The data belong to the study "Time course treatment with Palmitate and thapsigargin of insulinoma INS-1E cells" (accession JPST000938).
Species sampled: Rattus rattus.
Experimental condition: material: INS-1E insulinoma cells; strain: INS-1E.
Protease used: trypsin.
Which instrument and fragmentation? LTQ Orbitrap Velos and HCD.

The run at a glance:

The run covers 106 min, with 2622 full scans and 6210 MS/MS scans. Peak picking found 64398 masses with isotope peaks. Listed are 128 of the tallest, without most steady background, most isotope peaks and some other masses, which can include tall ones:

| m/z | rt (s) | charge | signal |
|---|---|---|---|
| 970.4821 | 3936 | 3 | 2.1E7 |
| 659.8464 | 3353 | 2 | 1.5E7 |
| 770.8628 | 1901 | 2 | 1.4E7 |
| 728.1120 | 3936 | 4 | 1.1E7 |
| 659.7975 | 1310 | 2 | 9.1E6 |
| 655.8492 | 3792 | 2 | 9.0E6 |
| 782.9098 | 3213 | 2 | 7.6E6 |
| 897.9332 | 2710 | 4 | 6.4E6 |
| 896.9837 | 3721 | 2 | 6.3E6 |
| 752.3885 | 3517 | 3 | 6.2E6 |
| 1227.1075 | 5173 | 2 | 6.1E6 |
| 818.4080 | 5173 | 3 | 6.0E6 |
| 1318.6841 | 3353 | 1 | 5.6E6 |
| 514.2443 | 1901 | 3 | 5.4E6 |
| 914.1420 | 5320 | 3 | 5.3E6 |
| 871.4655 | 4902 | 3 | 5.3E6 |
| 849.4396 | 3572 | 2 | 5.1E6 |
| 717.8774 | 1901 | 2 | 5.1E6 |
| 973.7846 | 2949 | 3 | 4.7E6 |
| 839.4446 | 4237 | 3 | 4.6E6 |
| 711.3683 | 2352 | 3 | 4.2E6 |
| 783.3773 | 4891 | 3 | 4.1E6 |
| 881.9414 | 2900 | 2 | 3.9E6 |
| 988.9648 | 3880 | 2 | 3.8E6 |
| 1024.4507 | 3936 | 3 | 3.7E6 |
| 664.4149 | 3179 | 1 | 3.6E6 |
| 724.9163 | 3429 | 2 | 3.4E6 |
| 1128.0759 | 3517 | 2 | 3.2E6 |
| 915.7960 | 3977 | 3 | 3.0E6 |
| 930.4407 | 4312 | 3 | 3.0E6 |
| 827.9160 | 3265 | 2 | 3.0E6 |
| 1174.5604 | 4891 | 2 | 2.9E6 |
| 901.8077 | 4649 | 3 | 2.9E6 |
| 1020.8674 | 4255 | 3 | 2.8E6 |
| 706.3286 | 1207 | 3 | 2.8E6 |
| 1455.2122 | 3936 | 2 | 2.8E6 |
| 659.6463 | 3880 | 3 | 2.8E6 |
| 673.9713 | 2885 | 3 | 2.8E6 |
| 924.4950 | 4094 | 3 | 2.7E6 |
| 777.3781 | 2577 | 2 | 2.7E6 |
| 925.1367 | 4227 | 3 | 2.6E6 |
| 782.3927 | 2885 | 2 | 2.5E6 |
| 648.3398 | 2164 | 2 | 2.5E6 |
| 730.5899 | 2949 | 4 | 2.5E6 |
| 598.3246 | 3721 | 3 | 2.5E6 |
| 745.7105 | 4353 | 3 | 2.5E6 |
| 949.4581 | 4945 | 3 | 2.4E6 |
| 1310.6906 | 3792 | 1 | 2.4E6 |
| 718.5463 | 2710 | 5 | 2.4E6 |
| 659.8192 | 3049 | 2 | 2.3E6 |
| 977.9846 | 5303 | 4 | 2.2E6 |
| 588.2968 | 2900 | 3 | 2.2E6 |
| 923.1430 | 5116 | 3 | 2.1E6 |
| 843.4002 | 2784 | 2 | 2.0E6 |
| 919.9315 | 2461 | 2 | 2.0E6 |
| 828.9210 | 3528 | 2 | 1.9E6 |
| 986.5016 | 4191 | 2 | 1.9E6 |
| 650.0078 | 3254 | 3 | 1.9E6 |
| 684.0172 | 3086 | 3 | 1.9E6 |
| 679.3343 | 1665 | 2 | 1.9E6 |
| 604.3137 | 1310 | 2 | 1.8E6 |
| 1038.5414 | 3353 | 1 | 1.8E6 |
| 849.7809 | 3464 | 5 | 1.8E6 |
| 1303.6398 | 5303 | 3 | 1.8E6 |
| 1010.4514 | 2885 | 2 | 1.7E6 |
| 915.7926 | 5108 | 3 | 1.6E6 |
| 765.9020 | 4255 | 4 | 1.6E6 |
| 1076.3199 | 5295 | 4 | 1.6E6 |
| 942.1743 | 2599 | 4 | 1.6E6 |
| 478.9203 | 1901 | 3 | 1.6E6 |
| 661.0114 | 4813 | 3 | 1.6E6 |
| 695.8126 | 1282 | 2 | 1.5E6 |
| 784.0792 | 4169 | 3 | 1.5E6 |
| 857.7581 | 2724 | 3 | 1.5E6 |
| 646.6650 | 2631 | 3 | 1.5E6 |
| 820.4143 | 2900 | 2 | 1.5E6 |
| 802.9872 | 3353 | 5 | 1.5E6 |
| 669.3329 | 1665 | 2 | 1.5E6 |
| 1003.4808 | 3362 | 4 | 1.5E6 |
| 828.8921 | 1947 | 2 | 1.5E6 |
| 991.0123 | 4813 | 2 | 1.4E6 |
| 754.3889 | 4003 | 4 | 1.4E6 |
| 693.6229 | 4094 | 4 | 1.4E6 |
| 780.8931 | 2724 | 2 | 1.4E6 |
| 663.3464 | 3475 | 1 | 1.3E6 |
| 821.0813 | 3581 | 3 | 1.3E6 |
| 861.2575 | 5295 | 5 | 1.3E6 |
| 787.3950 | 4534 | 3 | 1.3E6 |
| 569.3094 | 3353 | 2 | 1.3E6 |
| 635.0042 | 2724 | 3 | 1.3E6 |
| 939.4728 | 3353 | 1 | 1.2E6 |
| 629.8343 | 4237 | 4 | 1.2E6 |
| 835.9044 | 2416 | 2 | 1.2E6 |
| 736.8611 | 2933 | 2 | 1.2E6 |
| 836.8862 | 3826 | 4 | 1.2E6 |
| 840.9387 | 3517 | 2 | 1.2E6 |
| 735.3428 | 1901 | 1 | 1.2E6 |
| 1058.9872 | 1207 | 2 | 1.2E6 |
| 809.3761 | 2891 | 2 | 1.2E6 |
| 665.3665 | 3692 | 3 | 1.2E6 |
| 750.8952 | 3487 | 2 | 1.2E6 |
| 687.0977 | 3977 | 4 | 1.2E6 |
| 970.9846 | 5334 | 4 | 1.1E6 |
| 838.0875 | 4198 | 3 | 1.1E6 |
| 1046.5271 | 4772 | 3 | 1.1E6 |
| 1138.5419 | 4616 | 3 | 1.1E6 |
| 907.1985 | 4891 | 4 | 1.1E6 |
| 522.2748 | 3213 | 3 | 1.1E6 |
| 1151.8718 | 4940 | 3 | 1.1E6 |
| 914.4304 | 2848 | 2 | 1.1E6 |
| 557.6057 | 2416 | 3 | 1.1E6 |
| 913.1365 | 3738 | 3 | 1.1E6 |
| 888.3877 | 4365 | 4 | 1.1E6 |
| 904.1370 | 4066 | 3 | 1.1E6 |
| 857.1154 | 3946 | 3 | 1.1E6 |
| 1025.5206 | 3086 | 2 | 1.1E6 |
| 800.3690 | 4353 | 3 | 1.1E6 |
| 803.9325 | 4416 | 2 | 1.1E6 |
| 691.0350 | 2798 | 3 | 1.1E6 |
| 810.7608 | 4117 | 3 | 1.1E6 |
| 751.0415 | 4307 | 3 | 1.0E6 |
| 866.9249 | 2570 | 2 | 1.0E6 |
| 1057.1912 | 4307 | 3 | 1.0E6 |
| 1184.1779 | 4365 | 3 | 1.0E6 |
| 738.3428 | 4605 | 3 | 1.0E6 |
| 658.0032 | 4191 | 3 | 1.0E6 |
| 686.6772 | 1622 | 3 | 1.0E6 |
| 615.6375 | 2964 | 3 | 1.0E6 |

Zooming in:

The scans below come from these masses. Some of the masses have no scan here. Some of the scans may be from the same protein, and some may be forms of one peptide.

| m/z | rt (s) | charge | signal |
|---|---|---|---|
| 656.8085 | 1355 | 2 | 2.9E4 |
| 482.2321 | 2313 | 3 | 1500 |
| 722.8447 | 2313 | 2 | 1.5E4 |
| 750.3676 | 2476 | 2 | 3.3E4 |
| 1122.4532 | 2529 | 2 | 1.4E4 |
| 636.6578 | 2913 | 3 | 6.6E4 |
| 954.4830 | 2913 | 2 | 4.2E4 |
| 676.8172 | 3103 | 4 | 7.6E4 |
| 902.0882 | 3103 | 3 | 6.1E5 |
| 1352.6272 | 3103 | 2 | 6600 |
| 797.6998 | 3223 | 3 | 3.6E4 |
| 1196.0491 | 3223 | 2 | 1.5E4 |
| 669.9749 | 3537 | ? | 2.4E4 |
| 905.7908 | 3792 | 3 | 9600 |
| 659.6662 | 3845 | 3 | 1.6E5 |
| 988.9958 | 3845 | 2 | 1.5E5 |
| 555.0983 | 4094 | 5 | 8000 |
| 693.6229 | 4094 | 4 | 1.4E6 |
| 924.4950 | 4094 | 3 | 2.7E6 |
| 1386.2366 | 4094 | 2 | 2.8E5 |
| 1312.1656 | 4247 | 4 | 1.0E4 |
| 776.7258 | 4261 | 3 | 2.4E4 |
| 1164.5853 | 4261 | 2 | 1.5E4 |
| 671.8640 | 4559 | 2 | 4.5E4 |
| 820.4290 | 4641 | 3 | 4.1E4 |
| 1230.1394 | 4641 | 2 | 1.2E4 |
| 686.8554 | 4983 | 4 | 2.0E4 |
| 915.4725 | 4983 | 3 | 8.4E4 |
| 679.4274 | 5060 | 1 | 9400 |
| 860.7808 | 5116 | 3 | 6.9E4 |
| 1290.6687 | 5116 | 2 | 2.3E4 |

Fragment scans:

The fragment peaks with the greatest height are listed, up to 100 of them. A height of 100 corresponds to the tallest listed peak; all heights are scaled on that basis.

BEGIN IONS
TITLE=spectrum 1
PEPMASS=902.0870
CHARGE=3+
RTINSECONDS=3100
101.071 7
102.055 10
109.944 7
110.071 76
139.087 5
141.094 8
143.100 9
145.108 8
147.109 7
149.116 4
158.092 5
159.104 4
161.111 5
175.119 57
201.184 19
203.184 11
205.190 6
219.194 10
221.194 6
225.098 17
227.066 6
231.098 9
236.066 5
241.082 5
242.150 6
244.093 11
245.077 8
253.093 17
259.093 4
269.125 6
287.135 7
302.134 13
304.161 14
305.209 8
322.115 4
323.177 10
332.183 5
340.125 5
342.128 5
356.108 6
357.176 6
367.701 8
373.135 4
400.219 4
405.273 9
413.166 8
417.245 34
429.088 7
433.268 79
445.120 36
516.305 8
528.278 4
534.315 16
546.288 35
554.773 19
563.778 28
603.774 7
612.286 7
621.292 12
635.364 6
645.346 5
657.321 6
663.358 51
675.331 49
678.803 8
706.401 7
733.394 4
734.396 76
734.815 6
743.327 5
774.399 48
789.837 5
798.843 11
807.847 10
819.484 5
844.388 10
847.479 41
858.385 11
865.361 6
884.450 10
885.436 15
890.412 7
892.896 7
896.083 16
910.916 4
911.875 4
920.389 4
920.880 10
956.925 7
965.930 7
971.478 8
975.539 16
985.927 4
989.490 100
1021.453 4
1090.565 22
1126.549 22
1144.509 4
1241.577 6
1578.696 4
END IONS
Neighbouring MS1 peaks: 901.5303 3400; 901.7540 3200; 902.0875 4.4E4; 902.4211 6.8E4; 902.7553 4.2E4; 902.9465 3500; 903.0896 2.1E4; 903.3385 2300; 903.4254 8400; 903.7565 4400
Peptide matches:
1. [iTRAQ8plex]-QTEALQDEEDDHSQVEELER [99%]
Source protein: Pyridoxal-dependent decarboxylase domain-containing protein 1 (Pdxdc1, A0A1W2Q6L1, Rattus norvegicus)
Marked peaks: 175.12 = y1; 304.16 = y2; 417.25 = y3; 546.29 = y4; 675.33 = y5; 774.40 = y6; 989.49 = y8; 1126.55 = y9; 563.78 = y9++; 1241.58 = y10; 621.29 = y10++; 678.80 = y11++; 743.33 = y12++; 807.85 = y13++; 865.36 = y14++; 985.93 = y16++; 1021.45 = y17++; 433.27 = b1; 534.32 = b2; 663.36 = b3; 734.40 = b4; 847.48 = b5; 975.54 = b6; 1090.57 = b7; 1578.70 = b11; 858.39 = b12++; 965.93 = b14++; 1144.51 = b17++; 158.09 = y1-NH3; 287.14 = y2-NH3; 400.22 = y3-NH3; 528.28 = y4-H2O; 657.32 = y5-H2O; 884.45 = y7-H2O; 885.44 = y7-NH3; 971.48 = y8-H2O; 554.77 = y9-H2O++; 612.29 = y10-H2O++; 734.82 = y12-NH3++; 798.84 = y13-H2O++; 920.39 = y15-H2O++; 920.88 = y15-NH3++; 516.31 = b2-H2O; 645.35 = b3-H2O; 892.90 = b13-H2O++; 956.93 = b14-H2O++; 405.27 = a1; 635.36 = a3; 706.40 = a4; 819.48 = a5; 896.08 = precursor-H2O+++; 225.10 = internal-HS; 227.07 = internal-DE-H2O; 231.10 = internal-TE; 241.08 = internal-EE-H2O; 242.15 = internal-LQ; 244.09 = internal-QD; 245.08 = internal-DE; 253.09 = internal-DH; 259.09 = internal-EE; 302.13 = internal-TEA; 322.12 = internal-DHS-H2O; 340.13 = internal-DHS; 357.18 = internal-LQD; 373.14 = internal-QDE; 101.07 = imm(Q); 102.06 = imm(E); 110.07 = imm(H); 305.21 = whole tag

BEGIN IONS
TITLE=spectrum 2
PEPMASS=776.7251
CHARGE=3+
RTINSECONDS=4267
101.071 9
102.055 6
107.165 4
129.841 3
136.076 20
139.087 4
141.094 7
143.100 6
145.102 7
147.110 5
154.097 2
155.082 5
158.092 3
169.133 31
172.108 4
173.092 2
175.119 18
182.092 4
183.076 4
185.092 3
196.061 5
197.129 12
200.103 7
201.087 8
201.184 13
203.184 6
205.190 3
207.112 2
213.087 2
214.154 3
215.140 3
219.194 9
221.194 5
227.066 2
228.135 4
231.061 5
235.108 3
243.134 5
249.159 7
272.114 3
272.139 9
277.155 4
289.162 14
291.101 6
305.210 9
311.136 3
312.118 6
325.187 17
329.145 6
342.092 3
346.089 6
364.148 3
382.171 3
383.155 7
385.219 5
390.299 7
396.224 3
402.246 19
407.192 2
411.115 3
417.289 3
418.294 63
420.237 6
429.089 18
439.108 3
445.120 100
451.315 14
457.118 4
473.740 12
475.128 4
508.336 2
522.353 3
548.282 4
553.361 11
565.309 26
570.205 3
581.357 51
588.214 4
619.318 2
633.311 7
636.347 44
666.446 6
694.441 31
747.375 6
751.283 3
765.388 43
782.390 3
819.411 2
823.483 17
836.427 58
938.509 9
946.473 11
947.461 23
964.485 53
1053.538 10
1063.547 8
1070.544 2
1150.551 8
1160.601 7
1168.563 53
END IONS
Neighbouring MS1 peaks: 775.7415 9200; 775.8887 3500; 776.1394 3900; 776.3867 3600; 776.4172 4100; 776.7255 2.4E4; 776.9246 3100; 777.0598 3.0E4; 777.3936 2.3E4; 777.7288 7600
Peptide matches:
1. [iTRAQ8plex]-LYLEDDDPVQAEAYINR [99%]
Source protein: COP9 signalosome complex subunit 4 (Cops4, Q68FS2, Rattus norvegicus)
Marked peaks: 175.12 = y1; 289.16 = y2; 402.25 = y3; 565.31 = y4; 636.35 = y5; 765.39 = y6; 836.43 = y7; 964.49 = y8; 1063.55 = y9; 1160.60 = y10; 418.29 = b1; 581.36 = b2; 694.44 = b3; 823.48 = b4; 938.51 = b5; 1053.54 = b6; 1168.56 = b7; 158.09 = y1-NH3; 272.14 = y2-NH3; 385.22 = y3-NH3; 548.28 = y4-NH3; 619.32 = y5-NH3; 747.38 = y6-H2O; 946.47 = y8-H2O; 947.46 = y8-NH3; 473.74 = y8-H2O++; 1150.55 = b7-H2O; 390.30 = a1; 553.36 = a2; 666.45 = a3; 169.13 = internal-PV-CO; 172.11 = internal-QA-CO; 173.09 = internal-AE-CO; 183.08 = internal-AE-H2O; 185.09 = internal-DP-CO; 197.13 = internal-PV; 200.10 = internal-QA; 201.09 = internal-AE; 207.11 = internal-AY-CO; 213.09 = internal-DP; 215.14 = internal-LE-CO; 228.14 = internal-VQ; 231.06 = internal-DD; 235.11 = internal-AY; 243.13 = internal-LE; 249.16 = internal-YL-CO; 277.16 = internal-YL; 311.14 = internal-QAE-H2O; 325.19 = internal-PVQ; 329.15 = internal-QAE; 346.09 = internal-DDD; 364.15 = internal-EAY; 396.22 = internal-PVQA; 475.13 = internal-EDDD; 101.07 = imm(Q); 102.06 = imm(E); 136.08 = imm(Y); 305.21 = whole tag

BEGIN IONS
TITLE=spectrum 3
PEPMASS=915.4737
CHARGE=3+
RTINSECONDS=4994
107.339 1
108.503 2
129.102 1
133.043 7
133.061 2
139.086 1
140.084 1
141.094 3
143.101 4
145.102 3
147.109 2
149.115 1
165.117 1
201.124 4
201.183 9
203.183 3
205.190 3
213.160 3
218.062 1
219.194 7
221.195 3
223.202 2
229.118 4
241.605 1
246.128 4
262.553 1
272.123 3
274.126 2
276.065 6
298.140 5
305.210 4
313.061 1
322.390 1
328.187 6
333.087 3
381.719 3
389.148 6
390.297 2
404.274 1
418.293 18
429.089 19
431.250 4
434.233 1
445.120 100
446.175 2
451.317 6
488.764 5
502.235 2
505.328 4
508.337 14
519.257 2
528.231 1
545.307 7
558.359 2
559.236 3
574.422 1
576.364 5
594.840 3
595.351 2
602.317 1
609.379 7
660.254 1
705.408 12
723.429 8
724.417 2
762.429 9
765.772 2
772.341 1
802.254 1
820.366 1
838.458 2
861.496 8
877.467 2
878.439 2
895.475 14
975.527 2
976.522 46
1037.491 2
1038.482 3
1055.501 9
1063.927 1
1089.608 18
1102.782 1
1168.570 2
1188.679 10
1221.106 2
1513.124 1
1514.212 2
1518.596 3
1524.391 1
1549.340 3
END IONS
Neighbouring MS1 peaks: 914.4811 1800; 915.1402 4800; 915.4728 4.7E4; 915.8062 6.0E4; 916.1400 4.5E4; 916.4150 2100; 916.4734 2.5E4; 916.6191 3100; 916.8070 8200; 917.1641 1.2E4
Peptide matches:
1. [iTRAQ8plex]-ISAEGVDIVLDC[Carbamidomethyl]LC[Carbamidomethyl]GDNTGK[iTRAQ8plex] [99%]
Source protein: Vesicle amine transport 1-like (Vat1l, M0R3N4, Rattus norvegicus)
Marked peaks: 451.32 = y1; 508.34 = y2; 609.38 = y3; 723.43 = y4; 838.46 = y5; 895.48 = y6; 1055.50 = y7; 418.29 = b1; 505.33 = b2; 576.36 = b3; 705.41 = b4; 762.43 = b5; 861.50 = b6; 976.52 = b7; 1089.61 = b8; 1188.68 = b9; 877.47 = y6-H2O; 1037.49 = y7-H2O; 1038.48 = y7-NH3; 519.26 = y7-H2O++; 558.36 = b3-H2O; 390.30 = a1; 201.12 = internal-DI-CO; 213.16 = internal-IV; 218.06 = internal-C[Carbamidomethyl]G; 229.12 = internal-DI; 246.13 = internal-C[Carbamidomethyl]L-CO; 272.12 = internal-GVD; 274.13 = internal-C[Carbamidomethyl]L; 276.07 = internal-DC[Carbamidomethyl]; 328.19 = internal-VDI; 333.09 = internal-C[Carbamidomethyl]GD; 389.15 = internal-LDC[Carbamidomethyl]; 446.18 = internal-LC[Carbamidomethyl]GD; 502.24 = internal-LDC[Carbamidomethyl]L; 133.04 = imm(C(cam)); 305.21 = whole tag

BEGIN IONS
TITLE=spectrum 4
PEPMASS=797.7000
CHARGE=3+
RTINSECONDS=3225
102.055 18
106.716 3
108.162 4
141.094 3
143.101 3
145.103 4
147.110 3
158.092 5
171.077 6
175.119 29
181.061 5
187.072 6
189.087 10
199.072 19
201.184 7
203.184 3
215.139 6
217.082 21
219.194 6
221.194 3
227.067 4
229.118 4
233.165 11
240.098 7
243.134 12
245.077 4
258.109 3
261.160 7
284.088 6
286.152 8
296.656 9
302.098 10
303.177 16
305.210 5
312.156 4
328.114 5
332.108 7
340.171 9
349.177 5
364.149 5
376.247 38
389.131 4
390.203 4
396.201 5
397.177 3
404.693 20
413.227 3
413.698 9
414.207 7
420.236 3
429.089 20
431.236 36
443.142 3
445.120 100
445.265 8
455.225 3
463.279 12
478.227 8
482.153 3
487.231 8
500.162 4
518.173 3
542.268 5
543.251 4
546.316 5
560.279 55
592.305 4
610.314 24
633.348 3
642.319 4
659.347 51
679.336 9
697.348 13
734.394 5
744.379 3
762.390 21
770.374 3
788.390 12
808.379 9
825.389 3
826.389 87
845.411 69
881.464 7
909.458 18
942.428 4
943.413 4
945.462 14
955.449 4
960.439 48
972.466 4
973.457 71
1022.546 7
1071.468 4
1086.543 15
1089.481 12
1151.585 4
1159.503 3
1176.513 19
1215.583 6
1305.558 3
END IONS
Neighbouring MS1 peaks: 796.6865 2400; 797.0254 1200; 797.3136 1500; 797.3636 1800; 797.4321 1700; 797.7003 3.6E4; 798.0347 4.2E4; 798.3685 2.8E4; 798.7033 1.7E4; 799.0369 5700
Peptide matches:
1. [iTRAQ8plex]-ASM[Oxidation]SEFLESEDGEVEQQR [99%]
Source protein: SUZ12 polycomb repressive complex 2 subunit (Suz12, A0A8I6AIG5, Rattus norvegicus)
Marked peaks: 175.12 = y1; 303.18 = y2; 431.24 = y3; 560.28 = y4; 659.35 = y5; 788.39 = y6; 845.41 = y7; 960.44 = y8; 1089.48 = y9; 1176.51 = y10; 1305.56 = y11; 376.25 = b1; 463.28 = b2; 610.31 = b3; 697.35 = b4; 826.39 = b5; 973.46 = b6; 1086.54 = b7; 1215.58 = b8; 158.09 = y1-NH3; 286.15 = y2-NH3; 413.23 = y3-H2O; 414.21 = y3-NH3; 542.27 = y4-H2O; 543.25 = y4-NH3; 642.32 = y5-NH3; 770.37 = y6-H2O; 942.43 = y8-H2O; 943.41 = y8-NH3; 1071.47 = y9-H2O; 546.32 = b3-CH4SO; 592.31 = b3-H2O; 633.35 = b4-CH4SO; 679.34 = b4-H2O; 762.39 = b5-CH4SO; 808.38 = b5-H2O; 909.46 = b6-CH4SO; 955.45 = b6-H2O; 1022.55 = b7-CH4SO; 1151.59 = b8-CH4SO; 945.46 = a6; 187.07 = internal-GE; 189.09 = internal-SE-CO; 199.07 = internal-SE-H2O; 215.14 = internal-LE-CO; 217.08 = internal-SE; 227.07 = internal-ED-H2O; 229.12 = internal-EV; 233.17 = internal-FL-CO; 240.10 = internal-EQ-H2O; 243.13 = internal-LE; 245.08 = internal-ED; 258.11 = internal-EQ; 261.16 = internal-FL; 284.09 = internal-EDG-H2O; 302.10 = internal-EDG; 332.11 = internal-SED; 364.15 = internal-SEF; 389.13 = internal-SEDG; 390.20 = internal-EFL; 102.06 = imm(E); 305.21 = whole tag

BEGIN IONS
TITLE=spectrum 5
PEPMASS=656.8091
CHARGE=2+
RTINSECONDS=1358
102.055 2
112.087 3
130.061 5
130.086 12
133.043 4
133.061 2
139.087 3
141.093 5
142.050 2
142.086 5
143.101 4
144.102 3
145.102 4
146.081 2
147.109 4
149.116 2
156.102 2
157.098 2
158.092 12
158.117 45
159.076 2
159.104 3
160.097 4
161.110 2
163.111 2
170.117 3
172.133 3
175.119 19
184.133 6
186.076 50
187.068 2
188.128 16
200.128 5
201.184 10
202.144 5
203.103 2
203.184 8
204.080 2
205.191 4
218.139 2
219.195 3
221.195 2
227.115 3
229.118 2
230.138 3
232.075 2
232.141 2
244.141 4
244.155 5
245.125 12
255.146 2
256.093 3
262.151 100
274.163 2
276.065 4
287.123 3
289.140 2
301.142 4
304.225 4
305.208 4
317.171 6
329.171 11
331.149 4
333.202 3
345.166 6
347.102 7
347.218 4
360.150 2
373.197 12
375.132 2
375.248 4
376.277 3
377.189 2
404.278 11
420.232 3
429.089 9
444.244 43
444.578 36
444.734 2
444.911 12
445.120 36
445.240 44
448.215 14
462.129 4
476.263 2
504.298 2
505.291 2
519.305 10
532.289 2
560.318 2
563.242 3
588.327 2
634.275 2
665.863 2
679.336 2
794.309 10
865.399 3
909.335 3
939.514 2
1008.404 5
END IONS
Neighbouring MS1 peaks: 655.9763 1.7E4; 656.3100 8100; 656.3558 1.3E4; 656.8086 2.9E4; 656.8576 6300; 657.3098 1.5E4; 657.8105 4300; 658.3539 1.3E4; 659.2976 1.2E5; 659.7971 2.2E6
Peptide matches:
1. [iTRAQ8plex]-VDC[Carbamidomethyl]ADADSR [99%]
Source protein: Ankyrin repeat domain containing 50 (Ankrd50, F1LWB9, Rattus norvegicus)
Marked peaks: 175.12 = y1; 262.15 = y2; 448.22 = y4; 563.24 = y5; 634.28 = y6; 794.31 = y7; 909.34 = y8; 404.28 = b1; 519.31 = b2; 679.34 = b3; 865.40 = b5; 158.09 = y1-NH3; 244.14 = y2-H2O; 245.13 = y2-NH3; 360.15 = y3-NH3; 347.10 = internal-DC[Carbamidomethyl]A; 462.13 = internal-DC[Carbamidomethyl]AD; 112.09 = imm(R-NH3); 133.04 = imm(C(cam)); 305.21 = whole tag

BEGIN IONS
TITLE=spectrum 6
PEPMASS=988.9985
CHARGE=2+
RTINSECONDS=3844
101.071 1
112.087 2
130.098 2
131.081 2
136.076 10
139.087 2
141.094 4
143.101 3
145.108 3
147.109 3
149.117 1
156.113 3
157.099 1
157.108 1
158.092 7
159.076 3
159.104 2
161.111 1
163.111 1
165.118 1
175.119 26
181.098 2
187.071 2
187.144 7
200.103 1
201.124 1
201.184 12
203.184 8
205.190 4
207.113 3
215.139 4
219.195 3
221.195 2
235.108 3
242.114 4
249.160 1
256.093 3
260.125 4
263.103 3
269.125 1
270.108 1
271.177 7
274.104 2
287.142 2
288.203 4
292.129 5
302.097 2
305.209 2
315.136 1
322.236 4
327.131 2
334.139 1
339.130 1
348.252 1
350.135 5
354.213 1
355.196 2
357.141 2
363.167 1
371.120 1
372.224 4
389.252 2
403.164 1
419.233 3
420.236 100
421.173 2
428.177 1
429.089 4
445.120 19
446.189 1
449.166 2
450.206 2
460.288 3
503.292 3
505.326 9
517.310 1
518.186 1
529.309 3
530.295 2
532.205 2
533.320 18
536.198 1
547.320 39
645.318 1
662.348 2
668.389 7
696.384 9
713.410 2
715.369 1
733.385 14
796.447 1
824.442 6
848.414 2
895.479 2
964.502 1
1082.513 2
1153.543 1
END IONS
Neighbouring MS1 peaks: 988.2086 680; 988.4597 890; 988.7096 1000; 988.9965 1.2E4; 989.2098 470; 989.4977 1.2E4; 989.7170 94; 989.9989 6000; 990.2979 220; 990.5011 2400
Peptide matches:
1. [iTRAQ8plex]-DLYQASFDADSATLR [99%]
Source protein: Integrator complex subunit 7 (Ints7, A0ABK0LTG8, Rattus norvegicus)
Marked peaks: 175.12 = y1; 288.20 = y2; 389.25 = y3; 460.29 = y4; 547.32 = y5; 662.35 = y6; 733.39 = y7; 848.41 = y8; 1082.51 = y10; 1153.54 = y11; 420.24 = b1; 533.32 = b2; 696.38 = b3; 824.44 = b4; 895.48 = b5; 157.11 = y1-H2O; 158.09 = y1-NH3; 271.18 = y2-NH3; 372.22 = y3-NH3; 529.31 = y5-H2O; 530.30 = y5-NH3; 645.32 = y6-NH3; 715.37 = y7-H2O; 964.50 = b6-H2O; 505.33 = a2; 668.39 = a3; 796.45 = a4; 131.08 = internal-AS-CO; 159.08 = internal-AS; 187.07 = internal-DA; 187.14 = internal-TL-CO; 200.10 = internal-QA; 207.11 = internal-SF-CO; 215.14 = internal-TL; 235.11 = internal-SF; 242.11 = internal-SAT-H2O; 256.09 = internal-ADS-H2O; 260.13 = internal-SAT; 263.10 = internal-FD; 274.10 = internal-ADS; 292.13 = internal-YQ; 302.10 = internal-DAD; 334.14 = internal-FDA; 350.14 = internal-SFD; 363.17 = internal-YQA; 421.17 = internal-ASFD; 449.17 = internal-FDAD; 450.21 = internal-YQAS; 101.07 = imm(Q); 112.09 = imm(R-NH3); 136.08 = imm(Y); 305.21 = whole tag

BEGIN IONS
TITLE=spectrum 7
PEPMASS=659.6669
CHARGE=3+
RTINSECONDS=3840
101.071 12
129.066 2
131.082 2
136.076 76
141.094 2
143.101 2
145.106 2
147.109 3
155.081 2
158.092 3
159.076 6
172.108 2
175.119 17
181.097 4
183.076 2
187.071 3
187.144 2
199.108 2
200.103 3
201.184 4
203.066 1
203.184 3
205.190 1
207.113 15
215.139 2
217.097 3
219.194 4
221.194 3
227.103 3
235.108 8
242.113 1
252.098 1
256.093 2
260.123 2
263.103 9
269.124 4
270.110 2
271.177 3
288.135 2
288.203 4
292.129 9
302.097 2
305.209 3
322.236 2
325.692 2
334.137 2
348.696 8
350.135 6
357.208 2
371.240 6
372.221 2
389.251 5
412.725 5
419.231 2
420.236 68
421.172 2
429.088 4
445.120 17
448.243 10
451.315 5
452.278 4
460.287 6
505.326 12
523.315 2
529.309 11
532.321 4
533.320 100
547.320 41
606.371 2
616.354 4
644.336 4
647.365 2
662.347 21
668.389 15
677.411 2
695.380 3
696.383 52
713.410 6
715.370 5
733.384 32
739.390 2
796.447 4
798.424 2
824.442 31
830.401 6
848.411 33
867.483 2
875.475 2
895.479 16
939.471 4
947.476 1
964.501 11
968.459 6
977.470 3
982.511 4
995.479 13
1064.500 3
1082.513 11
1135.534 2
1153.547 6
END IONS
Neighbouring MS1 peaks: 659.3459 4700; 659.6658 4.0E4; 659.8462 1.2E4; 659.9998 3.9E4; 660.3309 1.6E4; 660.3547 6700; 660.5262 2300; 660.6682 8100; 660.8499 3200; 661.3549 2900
Same neutral mass as scan 6, at another charge and at about the same time. The peaks in common include that scan's y3, y4, y5, y6, y7, y8, y10 and y11.
Peptide matches:
1. [iTRAQ8plex]-DLYQASFDADSATLR [99%]
Source protein: Integrator complex subunit 7 (Ints7, A0ABK0LTG8, Rattus norvegicus)
Marked peaks: 175.12 = y1; 288.20 = y2; 389.25 = y3; 460.29 = y4; 547.32 = y5; 662.35 = y6; 733.38 = y7; 848.41 = y8; 995.48 = y9; 1082.51 = y10; 1153.55 = y11; 420.24 = b1; 533.32 = b2; 696.38 = b3; 824.44 = b4; 895.48 = b5; 982.51 = b6; 158.09 = y1-NH3; 271.18 = y2-NH3; 371.24 = y3-H2O; 372.22 = y3-NH3; 529.31 = y5-H2O; 644.34 = y6-H2O; 715.37 = y7-H2O; 830.40 = y8-H2O; 977.47 = y9-H2O; 1064.50 = y10-H2O; 1135.53 = y11-H2O; 964.50 = b6-H2O; 505.33 = a2; 668.39 = a3; 796.45 = a4; 867.48 = a5; 131.08 = internal-AS-CO; 159.08 = internal-AS; 172.11 = internal-QA-CO; 187.07 = internal-DA; 187.14 = internal-TL-CO; 200.10 = internal-QA; 203.07 = internal-DS; 207.11 = internal-SF-CO; 215.14 = internal-TL; 217.10 = internal-SF-H2O; 235.11 = internal-SF; 242.11 = internal-SAT-H2O; 260.12 = internal-SAT; 263.10 = internal-FD; 292.13 = internal-YQ; 302.10 = internal-DAD; 334.14 = internal-FDA; 350.14 = internal-SFD; 421.17 = internal-ASFD; 101.07 = imm(Q); 136.08 = imm(Y); 305.21 = whole tag

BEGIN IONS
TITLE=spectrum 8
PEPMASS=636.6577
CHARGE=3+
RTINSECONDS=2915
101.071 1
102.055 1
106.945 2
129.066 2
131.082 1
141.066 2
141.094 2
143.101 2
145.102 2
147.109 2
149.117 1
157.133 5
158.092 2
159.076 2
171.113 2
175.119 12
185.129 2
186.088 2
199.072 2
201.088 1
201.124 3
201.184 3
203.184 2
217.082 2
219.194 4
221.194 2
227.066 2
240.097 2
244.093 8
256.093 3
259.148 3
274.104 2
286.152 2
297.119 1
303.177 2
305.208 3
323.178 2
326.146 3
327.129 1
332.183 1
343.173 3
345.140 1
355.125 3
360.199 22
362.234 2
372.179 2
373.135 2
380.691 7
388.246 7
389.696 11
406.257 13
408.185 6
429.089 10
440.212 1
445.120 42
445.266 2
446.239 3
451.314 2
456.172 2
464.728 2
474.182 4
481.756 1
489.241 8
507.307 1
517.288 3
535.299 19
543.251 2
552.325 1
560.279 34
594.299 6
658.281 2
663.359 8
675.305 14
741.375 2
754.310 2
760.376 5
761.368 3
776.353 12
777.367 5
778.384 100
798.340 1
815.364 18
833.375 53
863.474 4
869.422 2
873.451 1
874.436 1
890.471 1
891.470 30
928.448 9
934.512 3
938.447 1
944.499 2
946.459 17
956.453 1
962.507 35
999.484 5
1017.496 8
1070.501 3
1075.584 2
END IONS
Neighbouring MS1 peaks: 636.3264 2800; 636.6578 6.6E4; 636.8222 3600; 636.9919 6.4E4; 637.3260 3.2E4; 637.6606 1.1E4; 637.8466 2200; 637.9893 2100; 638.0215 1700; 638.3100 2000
Peptide matches:
1. [iTRAQ8plex]-TEQDLALGTDAEGQR [99%]
Source protein: Syntaxin binding protein 3 (Stxbp3, Q99PV2, Rattus norvegicus)
Marked peaks: 175.12 = y1; 303.18 = y2; 360.20 = y3; 489.24 = y4; 560.28 = y5; 675.31 = y6; 776.35 = y7; 833.38 = y8; 946.46 = y9; 1017.50 = y10; 406.26 = b1; 535.30 = b2; 663.36 = b3; 778.38 = b4; 891.47 = b5; 962.51 = b6; 1075.58 = b7; 158.09 = y1-NH3; 286.15 = y2-NH3; 343.17 = y3-NH3; 543.25 = y5-NH3; 658.28 = y6-NH3; 815.36 = y8-H2O; 408.19 = y8-H2O++; 928.45 = y9-H2O; 464.73 = y9-H2O++; 999.48 = y10-H2O; 517.29 = b2-H2O; 760.38 = b4-H2O; 761.37 = b4-NH3; 944.50 = b6-H2O; 507.31 = a2; 863.47 = a5; 934.51 = a6; 131.08 = internal-GT-CO; 141.07 = internal-GT-H2O; 157.13 = internal-LA-CO; 159.08 = internal-GT; 171.11 = internal-LG; 185.13 = internal-LA; 186.09 = internal-GQ; 199.07 = internal-TD-H2O; 201.09 = internal-AE; 217.08 = internal-TD; 244.09 = internal-QD; 256.09 = internal-GTD-H2O; 274.10 = internal-GTD; 345.14 = internal-GTDA; 355.13 = internal-EQD-H2O; 373.14 = internal-EQD; 101.07 = imm(Q); 102.06 = imm(E); 305.21 = whole tag; 777.37 = y7 isotope

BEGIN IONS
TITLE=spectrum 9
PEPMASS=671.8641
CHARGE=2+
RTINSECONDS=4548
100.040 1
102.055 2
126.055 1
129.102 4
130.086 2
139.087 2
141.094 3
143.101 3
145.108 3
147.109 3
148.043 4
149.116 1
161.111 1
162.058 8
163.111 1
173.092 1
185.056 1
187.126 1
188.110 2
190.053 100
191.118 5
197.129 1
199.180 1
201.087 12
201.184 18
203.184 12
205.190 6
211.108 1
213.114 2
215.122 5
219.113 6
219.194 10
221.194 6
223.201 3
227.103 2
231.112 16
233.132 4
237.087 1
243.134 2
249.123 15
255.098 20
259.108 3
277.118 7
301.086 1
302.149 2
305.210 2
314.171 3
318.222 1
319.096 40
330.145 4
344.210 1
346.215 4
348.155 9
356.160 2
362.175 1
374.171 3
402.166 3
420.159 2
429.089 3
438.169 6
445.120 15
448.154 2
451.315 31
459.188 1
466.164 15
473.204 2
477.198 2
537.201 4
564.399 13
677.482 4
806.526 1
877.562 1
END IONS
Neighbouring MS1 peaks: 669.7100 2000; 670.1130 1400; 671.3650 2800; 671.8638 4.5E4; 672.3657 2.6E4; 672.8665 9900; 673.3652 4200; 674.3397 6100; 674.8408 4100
Peptide matches:
1. [Acetyl]-M[Oxidation]EFAELIK[iTRAQ8plex] [99%]
Source protein: Myotubularin-related protein 9 (Mtmr9, A6K6G4, Rattus norvegicus)
Marked peaks: 451.32 = y1; 564.40 = y2; 677.48 = y3; 806.53 = y4; 877.56 = y5; 190.05 = b1; 319.10 = b2; 466.16 = b3; 537.20 = b4; 255.10 = b2-CH4SO; 301.09 = b2-H2O; 402.17 = b3-CH4SO; 448.15 = b3-H2O; 473.20 = b4-CH4SO; 162.06 = a1; 438.17 = a3; 173.09 = internal-AE-CO; 191.12 = internal-FA-CO; 201.09 = internal-AE; 219.11 = internal-FA; 243.13 = internal-EL; 249.12 = internal-EF-CO; 259.11 = internal-EF-H2O; 277.12 = internal-EF; 314.17 = internal-AEL; 330.15 = internal-EFA-H2O; 348.16 = internal-EFA; 477.20 = internal-EFAE; 102.06 = imm(E); 305.21 = whole tag

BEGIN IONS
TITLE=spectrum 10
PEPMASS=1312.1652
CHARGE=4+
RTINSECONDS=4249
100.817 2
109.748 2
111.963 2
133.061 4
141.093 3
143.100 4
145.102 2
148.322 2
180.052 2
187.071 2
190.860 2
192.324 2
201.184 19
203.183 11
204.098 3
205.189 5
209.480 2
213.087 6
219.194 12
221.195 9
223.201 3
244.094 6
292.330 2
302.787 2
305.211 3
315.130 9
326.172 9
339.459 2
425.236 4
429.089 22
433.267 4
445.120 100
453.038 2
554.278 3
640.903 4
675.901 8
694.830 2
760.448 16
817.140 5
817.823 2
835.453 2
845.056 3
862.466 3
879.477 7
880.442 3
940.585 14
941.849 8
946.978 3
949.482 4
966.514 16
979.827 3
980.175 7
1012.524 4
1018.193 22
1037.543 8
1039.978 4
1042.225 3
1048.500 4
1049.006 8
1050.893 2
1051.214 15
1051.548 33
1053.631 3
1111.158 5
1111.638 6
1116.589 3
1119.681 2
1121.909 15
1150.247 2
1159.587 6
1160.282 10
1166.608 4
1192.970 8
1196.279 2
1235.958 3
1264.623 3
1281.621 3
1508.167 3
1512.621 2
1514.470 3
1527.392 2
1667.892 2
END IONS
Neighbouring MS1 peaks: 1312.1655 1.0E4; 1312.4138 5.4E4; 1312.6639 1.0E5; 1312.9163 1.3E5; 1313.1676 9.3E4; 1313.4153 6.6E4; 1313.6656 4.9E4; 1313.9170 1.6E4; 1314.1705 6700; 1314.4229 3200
Peptide matches: no peptide assigned

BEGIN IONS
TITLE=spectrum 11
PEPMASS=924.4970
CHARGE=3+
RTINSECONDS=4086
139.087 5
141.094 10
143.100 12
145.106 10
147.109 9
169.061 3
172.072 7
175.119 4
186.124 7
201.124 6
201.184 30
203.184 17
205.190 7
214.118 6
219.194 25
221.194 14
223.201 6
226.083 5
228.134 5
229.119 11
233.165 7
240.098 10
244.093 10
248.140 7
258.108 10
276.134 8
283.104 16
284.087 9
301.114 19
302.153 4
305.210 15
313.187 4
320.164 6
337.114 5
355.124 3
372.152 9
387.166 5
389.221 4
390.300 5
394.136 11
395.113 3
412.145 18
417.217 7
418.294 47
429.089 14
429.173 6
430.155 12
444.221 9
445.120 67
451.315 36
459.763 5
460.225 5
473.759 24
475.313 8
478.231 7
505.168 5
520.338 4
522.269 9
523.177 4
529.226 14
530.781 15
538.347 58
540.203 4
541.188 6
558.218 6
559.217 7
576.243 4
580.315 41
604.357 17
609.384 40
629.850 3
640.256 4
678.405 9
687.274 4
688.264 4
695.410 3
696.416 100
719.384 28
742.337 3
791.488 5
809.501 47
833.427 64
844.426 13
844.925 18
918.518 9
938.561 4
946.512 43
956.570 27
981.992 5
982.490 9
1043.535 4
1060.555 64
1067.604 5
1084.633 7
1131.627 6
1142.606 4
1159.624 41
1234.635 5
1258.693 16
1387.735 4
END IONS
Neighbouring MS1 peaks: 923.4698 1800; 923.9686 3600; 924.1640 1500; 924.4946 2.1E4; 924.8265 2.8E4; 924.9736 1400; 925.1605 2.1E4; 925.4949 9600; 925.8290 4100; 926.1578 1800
Peptide matches:
1. [iTRAQ8plex]-LGEDNINVVEGNEQFISASK[iTRAQ8plex] [99%]
Source protein: Serine protease 1 (PRSS1, P00760, Bos taurus), a common contaminant
Marked peaks: 451.32 = y1; 538.35 = y2; 609.38 = y3; 696.42 = y4; 809.50 = y5; 956.57 = y6; 1084.63 = y7; 418.29 = b1; 475.31 = b2; 604.36 = b3; 719.38 = b4; 833.43 = b5; 946.51 = b6; 1060.56 = b7; 1159.62 = b8; 1258.69 = b9; 1387.74 = b10; 520.34 = y2-H2O; 678.41 = y4-H2O; 791.49 = y5-H2O; 938.56 = y6-H2O; 1067.60 = y7-NH3; 1043.54 = b7-NH3; 1142.61 = b8-NH3; 390.30 = a1; 918.52 = a6; 1131.63 = a8; 172.07 = internal-GN; 186.12 = internal-NV-CO; 201.12 = internal-IS; 214.12 = internal-NV; 226.08 = internal-NE-H2O; 228.13 = internal-NI; 229.12 = internal-VE; 240.10 = internal-EQ-H2O; 244.09 = internal-NE; 248.14 = internal-QF-CO; 258.11 = internal-EQ; 276.13 = internal-QF; 283.10 = internal-EGN-H2O; 301.11 = internal-EGN; 313.19 = internal-NVV; 372.15 = internal-NEQ; 389.22 = internal-QFI; 429.17 = internal-GNEQ; 430.16 = internal-EGNE; 305.21 = whole tag

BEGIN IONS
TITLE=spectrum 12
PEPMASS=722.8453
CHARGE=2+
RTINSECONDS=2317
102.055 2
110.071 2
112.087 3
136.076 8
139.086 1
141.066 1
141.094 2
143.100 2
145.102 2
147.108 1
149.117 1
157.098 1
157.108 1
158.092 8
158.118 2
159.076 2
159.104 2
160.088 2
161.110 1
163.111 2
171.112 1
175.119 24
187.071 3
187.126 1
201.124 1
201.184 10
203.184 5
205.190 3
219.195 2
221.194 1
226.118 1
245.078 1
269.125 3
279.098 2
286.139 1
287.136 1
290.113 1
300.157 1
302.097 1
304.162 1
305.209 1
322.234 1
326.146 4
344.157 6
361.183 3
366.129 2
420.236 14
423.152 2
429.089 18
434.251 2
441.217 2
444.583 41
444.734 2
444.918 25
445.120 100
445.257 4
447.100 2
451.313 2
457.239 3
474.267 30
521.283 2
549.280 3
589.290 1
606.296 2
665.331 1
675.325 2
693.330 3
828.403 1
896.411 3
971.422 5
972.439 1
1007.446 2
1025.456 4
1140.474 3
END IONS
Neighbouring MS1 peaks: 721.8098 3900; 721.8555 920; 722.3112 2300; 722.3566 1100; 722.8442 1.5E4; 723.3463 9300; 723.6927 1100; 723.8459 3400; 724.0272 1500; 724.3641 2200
Peptide matches:
1. [iTRAQ8plex]-DEGSYDLGER [99%]
Source protein: Syndecan-2 (Sdc2, P34900, Rattus norvegicus)
Marked peaks: 175.12 = y1; 304.16 = y2; 361.18 = y3; 474.27 = y4; 589.29 = y5; 896.41 = y8; 1025.46 = y9; 420.24 = b1; 549.28 = b2; 606.30 = b3; 693.33 = b4; 971.42 = b6; 157.11 = y1-H2O; 158.09 = y1-NH3; 287.14 = y2-NH3; 344.16 = y3-NH3; 457.24 = y4-NH3; 286.14 = y5-H2O++; 1007.45 = y9-H2O; 675.33 = b4-H2O; 521.28 = a2; 665.33 = a4; 300.16 = internal-LGE; 366.13 = internal-SYD; 423.15 = internal-GSYD; 102.06 = imm(E); 112.09 = imm(R-NH3); 136.08 = imm(Y); 305.21 = whole tag; 972.44 = b6 isotope

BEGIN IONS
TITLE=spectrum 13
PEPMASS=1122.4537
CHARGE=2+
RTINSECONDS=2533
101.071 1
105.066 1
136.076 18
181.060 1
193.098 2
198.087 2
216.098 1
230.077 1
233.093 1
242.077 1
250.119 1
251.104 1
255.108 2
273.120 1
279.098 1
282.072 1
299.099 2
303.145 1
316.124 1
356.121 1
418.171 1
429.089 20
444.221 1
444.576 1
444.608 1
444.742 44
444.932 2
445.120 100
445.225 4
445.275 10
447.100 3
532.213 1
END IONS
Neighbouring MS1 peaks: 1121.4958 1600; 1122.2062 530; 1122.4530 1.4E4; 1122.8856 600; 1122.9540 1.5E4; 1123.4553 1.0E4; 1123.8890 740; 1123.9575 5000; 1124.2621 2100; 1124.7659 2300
Peptide matches: no peptide assigned

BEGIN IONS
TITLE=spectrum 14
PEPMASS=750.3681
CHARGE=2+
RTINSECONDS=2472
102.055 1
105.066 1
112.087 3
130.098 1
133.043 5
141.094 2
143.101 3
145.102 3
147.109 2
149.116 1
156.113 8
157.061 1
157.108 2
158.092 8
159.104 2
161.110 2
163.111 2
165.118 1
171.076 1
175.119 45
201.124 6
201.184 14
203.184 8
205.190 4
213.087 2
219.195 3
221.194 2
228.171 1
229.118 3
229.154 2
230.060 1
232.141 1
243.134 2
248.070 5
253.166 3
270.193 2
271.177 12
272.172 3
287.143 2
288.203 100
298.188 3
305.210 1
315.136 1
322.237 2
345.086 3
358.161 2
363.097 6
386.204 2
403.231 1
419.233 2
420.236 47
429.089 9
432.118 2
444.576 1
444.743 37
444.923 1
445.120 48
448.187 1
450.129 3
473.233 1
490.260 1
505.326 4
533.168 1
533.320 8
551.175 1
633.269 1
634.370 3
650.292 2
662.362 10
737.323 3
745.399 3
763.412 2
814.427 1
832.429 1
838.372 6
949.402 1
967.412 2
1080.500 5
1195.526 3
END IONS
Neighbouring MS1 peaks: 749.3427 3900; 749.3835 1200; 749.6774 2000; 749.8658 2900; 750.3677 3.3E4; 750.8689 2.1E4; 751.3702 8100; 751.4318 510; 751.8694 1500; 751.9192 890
Peptide matches:
1. [iTRAQ8plex]-DLETSC[Carbamidomethyl]SDIR [99%]
Source protein: Dynactin subunit 1 (Dctn1, P28023, Rattus norvegicus)
Marked peaks: 175.12 = y1; 288.20 = y2; 403.23 = y3; 490.26 = y4; 650.29 = y5; 737.32 = y6; 838.37 = y7; 967.41 = y8; 1080.50 = y9; 420.24 = b1; 533.32 = b2; 662.36 = b3; 763.41 = b4; 157.11 = y1-H2O; 158.09 = y1-NH3; 270.19 = y2-H2O; 271.18 = y2-NH3; 386.20 = y3-NH3; 473.23 = y4-NH3; 633.27 = y5-NH3; 949.40 = y8-H2O; 745.40 = b4-H2O; 832.43 = b5-H2O; 505.33 = a2; 634.37 = a3; 201.12 = internal-DI-CO; 229.12 = internal-DI; 230.06 = internal-SC[Carbamidomethyl]-H2O; 243.13 = internal-LE; 248.07 = internal-SC[Carbamidomethyl]; 345.09 = internal-C[Carbamidomethyl]SD-H2O; 363.10 = internal-C[Carbamidomethyl]SD; 450.13 = internal-SC[Carbamidomethyl]SD; 102.06 = imm(E); 112.09 = imm(R-NH3); 133.04 = imm(C(cam)); 305.21 = whole tag

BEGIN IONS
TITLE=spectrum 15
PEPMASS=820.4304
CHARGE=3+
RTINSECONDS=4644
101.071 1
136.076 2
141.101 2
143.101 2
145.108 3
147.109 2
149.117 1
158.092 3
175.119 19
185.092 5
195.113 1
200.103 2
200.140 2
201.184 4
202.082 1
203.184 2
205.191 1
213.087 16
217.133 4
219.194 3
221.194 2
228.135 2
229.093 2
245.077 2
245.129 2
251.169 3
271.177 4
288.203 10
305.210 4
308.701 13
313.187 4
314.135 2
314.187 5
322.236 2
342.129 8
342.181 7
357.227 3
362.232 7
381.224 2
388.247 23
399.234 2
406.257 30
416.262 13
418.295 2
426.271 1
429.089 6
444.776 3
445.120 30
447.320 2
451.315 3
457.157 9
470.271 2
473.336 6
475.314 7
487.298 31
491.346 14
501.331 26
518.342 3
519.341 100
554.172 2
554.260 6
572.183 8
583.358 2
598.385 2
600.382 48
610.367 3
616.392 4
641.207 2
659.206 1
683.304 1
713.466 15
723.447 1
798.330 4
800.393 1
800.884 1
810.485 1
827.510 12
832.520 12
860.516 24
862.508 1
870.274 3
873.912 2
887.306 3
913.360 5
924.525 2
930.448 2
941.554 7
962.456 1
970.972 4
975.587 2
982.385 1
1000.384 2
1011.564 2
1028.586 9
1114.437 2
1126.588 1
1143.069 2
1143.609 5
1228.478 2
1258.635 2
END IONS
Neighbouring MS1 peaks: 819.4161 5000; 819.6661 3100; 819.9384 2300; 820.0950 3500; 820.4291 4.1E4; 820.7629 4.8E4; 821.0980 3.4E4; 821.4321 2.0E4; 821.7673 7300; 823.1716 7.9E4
Peptide matches:
1. [iTRAQ8plex]-TLPPFPDEDDSNNILAQIR [99%]
Source protein: Junction mediating and regulatory protein, p53 cofactor (Jmy, M0R8J3, Rattus norvegicus)
Marked peaks: 175.12 = y1; 288.20 = y2; 416.26 = y3; 487.30 = y4; 600.38 = y5; 827.51 = y7; 941.55 = y8; 1028.59 = y9; 1143.61 = y10; 1258.64 = y11; 800.39 = y14++; 873.91 = y15++; 970.97 = y17++; 406.26 = b1; 519.34 = b2; 616.39 = b3; 860.52 = b5; 158.09 = y1-NH3; 271.18 = y2-NH3; 399.23 = y3-NH3; 470.27 = y4-NH3; 583.36 = y5-NH3; 810.49 = y7-NH3; 924.53 = y8-NH3; 1011.56 = y9-NH3; 1126.59 = y10-NH3; 962.46 = y17-NH3++; 501.33 = b2-H2O; 598.39 = b3-H2O; 491.35 = a2; 832.52 = a5; 185.09 = internal-PD-CO; 195.11 = internal-PP; 200.10 = internal-AQ; 200.14 = internal-NI-CO; 202.08 = internal-SN; 213.09 = internal-PD; 217.13 = internal-PF-CO; 228.14 = internal-NI; 229.09 = internal-NN; 245.08 = internal-DE; 245.13 = internal-PF; 313.19 = internal-LAQ; 342.13 = internal-PDE; 342.18 = internal-PPF; 426.27 = internal-ILAQ; 457.16 = internal-PDED; 554.26 = internal-PPFPD; 572.18 = internal-PDEDD; 659.21 = internal-PDEDDS; 683.30 = internal-PPFPDE; 101.07 = imm(Q); 305.21 = whole tag; 800.88 = y14++ isotope

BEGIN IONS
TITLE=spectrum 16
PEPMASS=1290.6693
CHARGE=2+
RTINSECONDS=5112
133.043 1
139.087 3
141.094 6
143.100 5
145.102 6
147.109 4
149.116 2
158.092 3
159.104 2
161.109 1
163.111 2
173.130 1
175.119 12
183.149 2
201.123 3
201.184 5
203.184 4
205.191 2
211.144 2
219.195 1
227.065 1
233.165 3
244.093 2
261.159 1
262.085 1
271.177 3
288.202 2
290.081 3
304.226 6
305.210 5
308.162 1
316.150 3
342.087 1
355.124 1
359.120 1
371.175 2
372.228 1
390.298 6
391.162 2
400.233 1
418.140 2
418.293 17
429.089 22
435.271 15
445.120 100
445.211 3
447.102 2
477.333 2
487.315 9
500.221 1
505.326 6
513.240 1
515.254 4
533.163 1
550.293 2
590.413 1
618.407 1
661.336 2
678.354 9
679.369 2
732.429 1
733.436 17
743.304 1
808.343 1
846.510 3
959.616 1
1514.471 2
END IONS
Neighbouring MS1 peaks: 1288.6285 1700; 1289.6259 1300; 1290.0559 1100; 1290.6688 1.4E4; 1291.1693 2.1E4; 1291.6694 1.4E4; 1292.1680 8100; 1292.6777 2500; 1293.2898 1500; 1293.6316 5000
Peptide matches:
1. [iTRAQ8plex]-ISLDLLSNPLC[Carbamidomethyl]EQDQDFLR [99%]
Source protein: Bridging integrator 3 (Bin3, Q68FW8, Rattus norvegicus)
Marked peaks: 175.12 = y1; 288.20 = y2; 435.27 = y3; 550.29 = y4; 678.35 = y5; 418.29 = b1; 505.33 = b2; 618.41 = b3; 733.44 = b4; 846.51 = b5; 959.62 = b6; 158.09 = y1-NH3; 271.18 = y2-NH3; 661.34 = y5-NH3; 487.32 = b2-H2O; 390.30 = a1; 477.33 = a2; 590.41 = a3; 316.15 = internal-SLD; 359.12 = internal-DQD; 371.18 = internal-PLC[Carbamidomethyl]; 391.16 = internal-QDF; 418.14 = internal-C[Carbamidomethyl]EQ; 500.22 = internal-PLC[Carbamidomethyl]E; 533.16 = internal-C[Carbamidomethyl]EQD; 743.30 = internal-PLC[Carbamidomethyl]EQD; 133.04 = imm(C(cam)); 305.21 = whole tag; 679.37 = y5 isotope

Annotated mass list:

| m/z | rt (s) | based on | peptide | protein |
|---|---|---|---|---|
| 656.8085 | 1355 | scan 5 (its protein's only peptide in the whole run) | [iTRAQ8plex]-VDC[Carbamidomethyl]ADADSR | Ankrd50 (rests on one peptide) |
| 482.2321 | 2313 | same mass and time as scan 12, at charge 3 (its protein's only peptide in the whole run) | [iTRAQ8plex]-DEGSYDLGER | Sdc2 (rests on one peptide) |
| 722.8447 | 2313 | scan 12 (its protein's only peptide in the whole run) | [iTRAQ8plex]-DEGSYDLGER | Sdc2 (rests on one peptide) |
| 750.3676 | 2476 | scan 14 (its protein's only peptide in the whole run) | [iTRAQ8plex]-DLETSC[Carbamidomethyl]SDIR | Dctn1 (rests on one peptide) |
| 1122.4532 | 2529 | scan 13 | not assigned | - |
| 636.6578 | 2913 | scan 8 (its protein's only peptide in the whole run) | [iTRAQ8plex]-TEQDLALGTDAEGQR | Stxbp3 (rests on one peptide) |
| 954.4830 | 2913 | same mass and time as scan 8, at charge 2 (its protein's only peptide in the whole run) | [iTRAQ8plex]-TEQDLALGTDAEGQR | Stxbp3 (rests on one peptide) |
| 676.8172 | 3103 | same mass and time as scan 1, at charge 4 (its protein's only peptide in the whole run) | [iTRAQ8plex]-QTEALQDEEDDHSQVEELER | Pdxdc1 (rests on one peptide) |
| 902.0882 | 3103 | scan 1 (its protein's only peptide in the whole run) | [iTRAQ8plex]-QTEALQDEEDDHSQVEELER | Pdxdc1 (rests on one peptide) |
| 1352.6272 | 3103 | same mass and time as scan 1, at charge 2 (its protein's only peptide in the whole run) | [iTRAQ8plex]-QTEALQDEEDDHSQVEELER | Pdxdc1 (rests on one peptide) |
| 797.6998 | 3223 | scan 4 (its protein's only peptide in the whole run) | [iTRAQ8plex]-ASM[Oxidation]SEFLESEDGEVEQQR | Suz12 (rests on one peptide) |
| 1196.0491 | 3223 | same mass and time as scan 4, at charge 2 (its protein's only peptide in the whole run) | [iTRAQ8plex]-ASM[Oxidation]SEFLESEDGEVEQQR | Suz12 (rests on one peptide) |
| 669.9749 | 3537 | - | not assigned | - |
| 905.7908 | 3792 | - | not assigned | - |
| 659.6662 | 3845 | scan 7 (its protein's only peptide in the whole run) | [iTRAQ8plex]-DLYQASFDADSATLR | Ints7 (rests on one peptide) |
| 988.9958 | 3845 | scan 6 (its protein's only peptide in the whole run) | [iTRAQ8plex]-DLYQASFDADSATLR | Ints7 (rests on one peptide) |
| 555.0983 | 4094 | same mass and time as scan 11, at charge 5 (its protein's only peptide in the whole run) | [iTRAQ8plex]-LGEDNINVVEGNEQFISASK[iTRAQ8plex] | PRSS1 of Bos taurus, a contaminant (rests on one peptide) |
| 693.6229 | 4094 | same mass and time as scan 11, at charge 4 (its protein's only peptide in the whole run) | [iTRAQ8plex]-LGEDNINVVEGNEQFISASK[iTRAQ8plex] | PRSS1 of Bos taurus, a contaminant (rests on one peptide) |
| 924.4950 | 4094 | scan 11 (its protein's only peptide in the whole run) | [iTRAQ8plex]-LGEDNINVVEGNEQFISASK[iTRAQ8plex] | PRSS1 of Bos taurus, a contaminant (rests on one peptide) |
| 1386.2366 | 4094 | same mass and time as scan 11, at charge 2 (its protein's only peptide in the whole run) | [iTRAQ8plex]-LGEDNINVVEGNEQFISASK[iTRAQ8plex] | PRSS1 of Bos taurus, a contaminant (rests on one peptide) |
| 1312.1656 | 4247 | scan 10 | not assigned | - |
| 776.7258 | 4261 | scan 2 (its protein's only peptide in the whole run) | [iTRAQ8plex]-LYLEDDDPVQAEAYINR | Cops4 (rests on one peptide) |
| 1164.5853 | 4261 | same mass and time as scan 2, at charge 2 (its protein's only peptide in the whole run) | [iTRAQ8plex]-LYLEDDDPVQAEAYINR | Cops4 (rests on one peptide) |
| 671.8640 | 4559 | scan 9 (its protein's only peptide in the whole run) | [Acetyl]-M[Oxidation]EFAELIK[iTRAQ8plex] | Mtmr9 (rests on one peptide) |
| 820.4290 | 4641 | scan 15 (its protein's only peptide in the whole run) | [iTRAQ8plex]-TLPPFPDEDDSNNILAQIR | Jmy (rests on one peptide) |
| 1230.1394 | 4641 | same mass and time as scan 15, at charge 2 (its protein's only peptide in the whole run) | [iTRAQ8plex]-TLPPFPDEDDSNNILAQIR | Jmy (rests on one peptide) |
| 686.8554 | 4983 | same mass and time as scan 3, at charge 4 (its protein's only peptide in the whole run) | [iTRAQ8plex]-ISAEGVDIVLDC[Carbamidomethyl]LC[Carbamidomethyl]GDNTGK[iTRAQ8plex] | Vat1l (rests on one peptide) |
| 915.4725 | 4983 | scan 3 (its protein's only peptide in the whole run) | [iTRAQ8plex]-ISAEGVDIVLDC[Carbamidomethyl]LC[Carbamidomethyl]GDNTGK[iTRAQ8plex] | Vat1l (rests on one peptide) |
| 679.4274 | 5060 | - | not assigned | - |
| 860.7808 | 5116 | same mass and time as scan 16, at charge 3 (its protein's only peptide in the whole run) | [iTRAQ8plex]-ISLDLLSNPLC[Carbamidomethyl]EQDQDFLR | Bin3 (rests on one peptide) |
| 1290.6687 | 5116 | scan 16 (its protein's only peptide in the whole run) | [iTRAQ8plex]-ISLDLLSNPLC[Carbamidomethyl]EQDQDFLR | Bin3 (rests on one peptide) |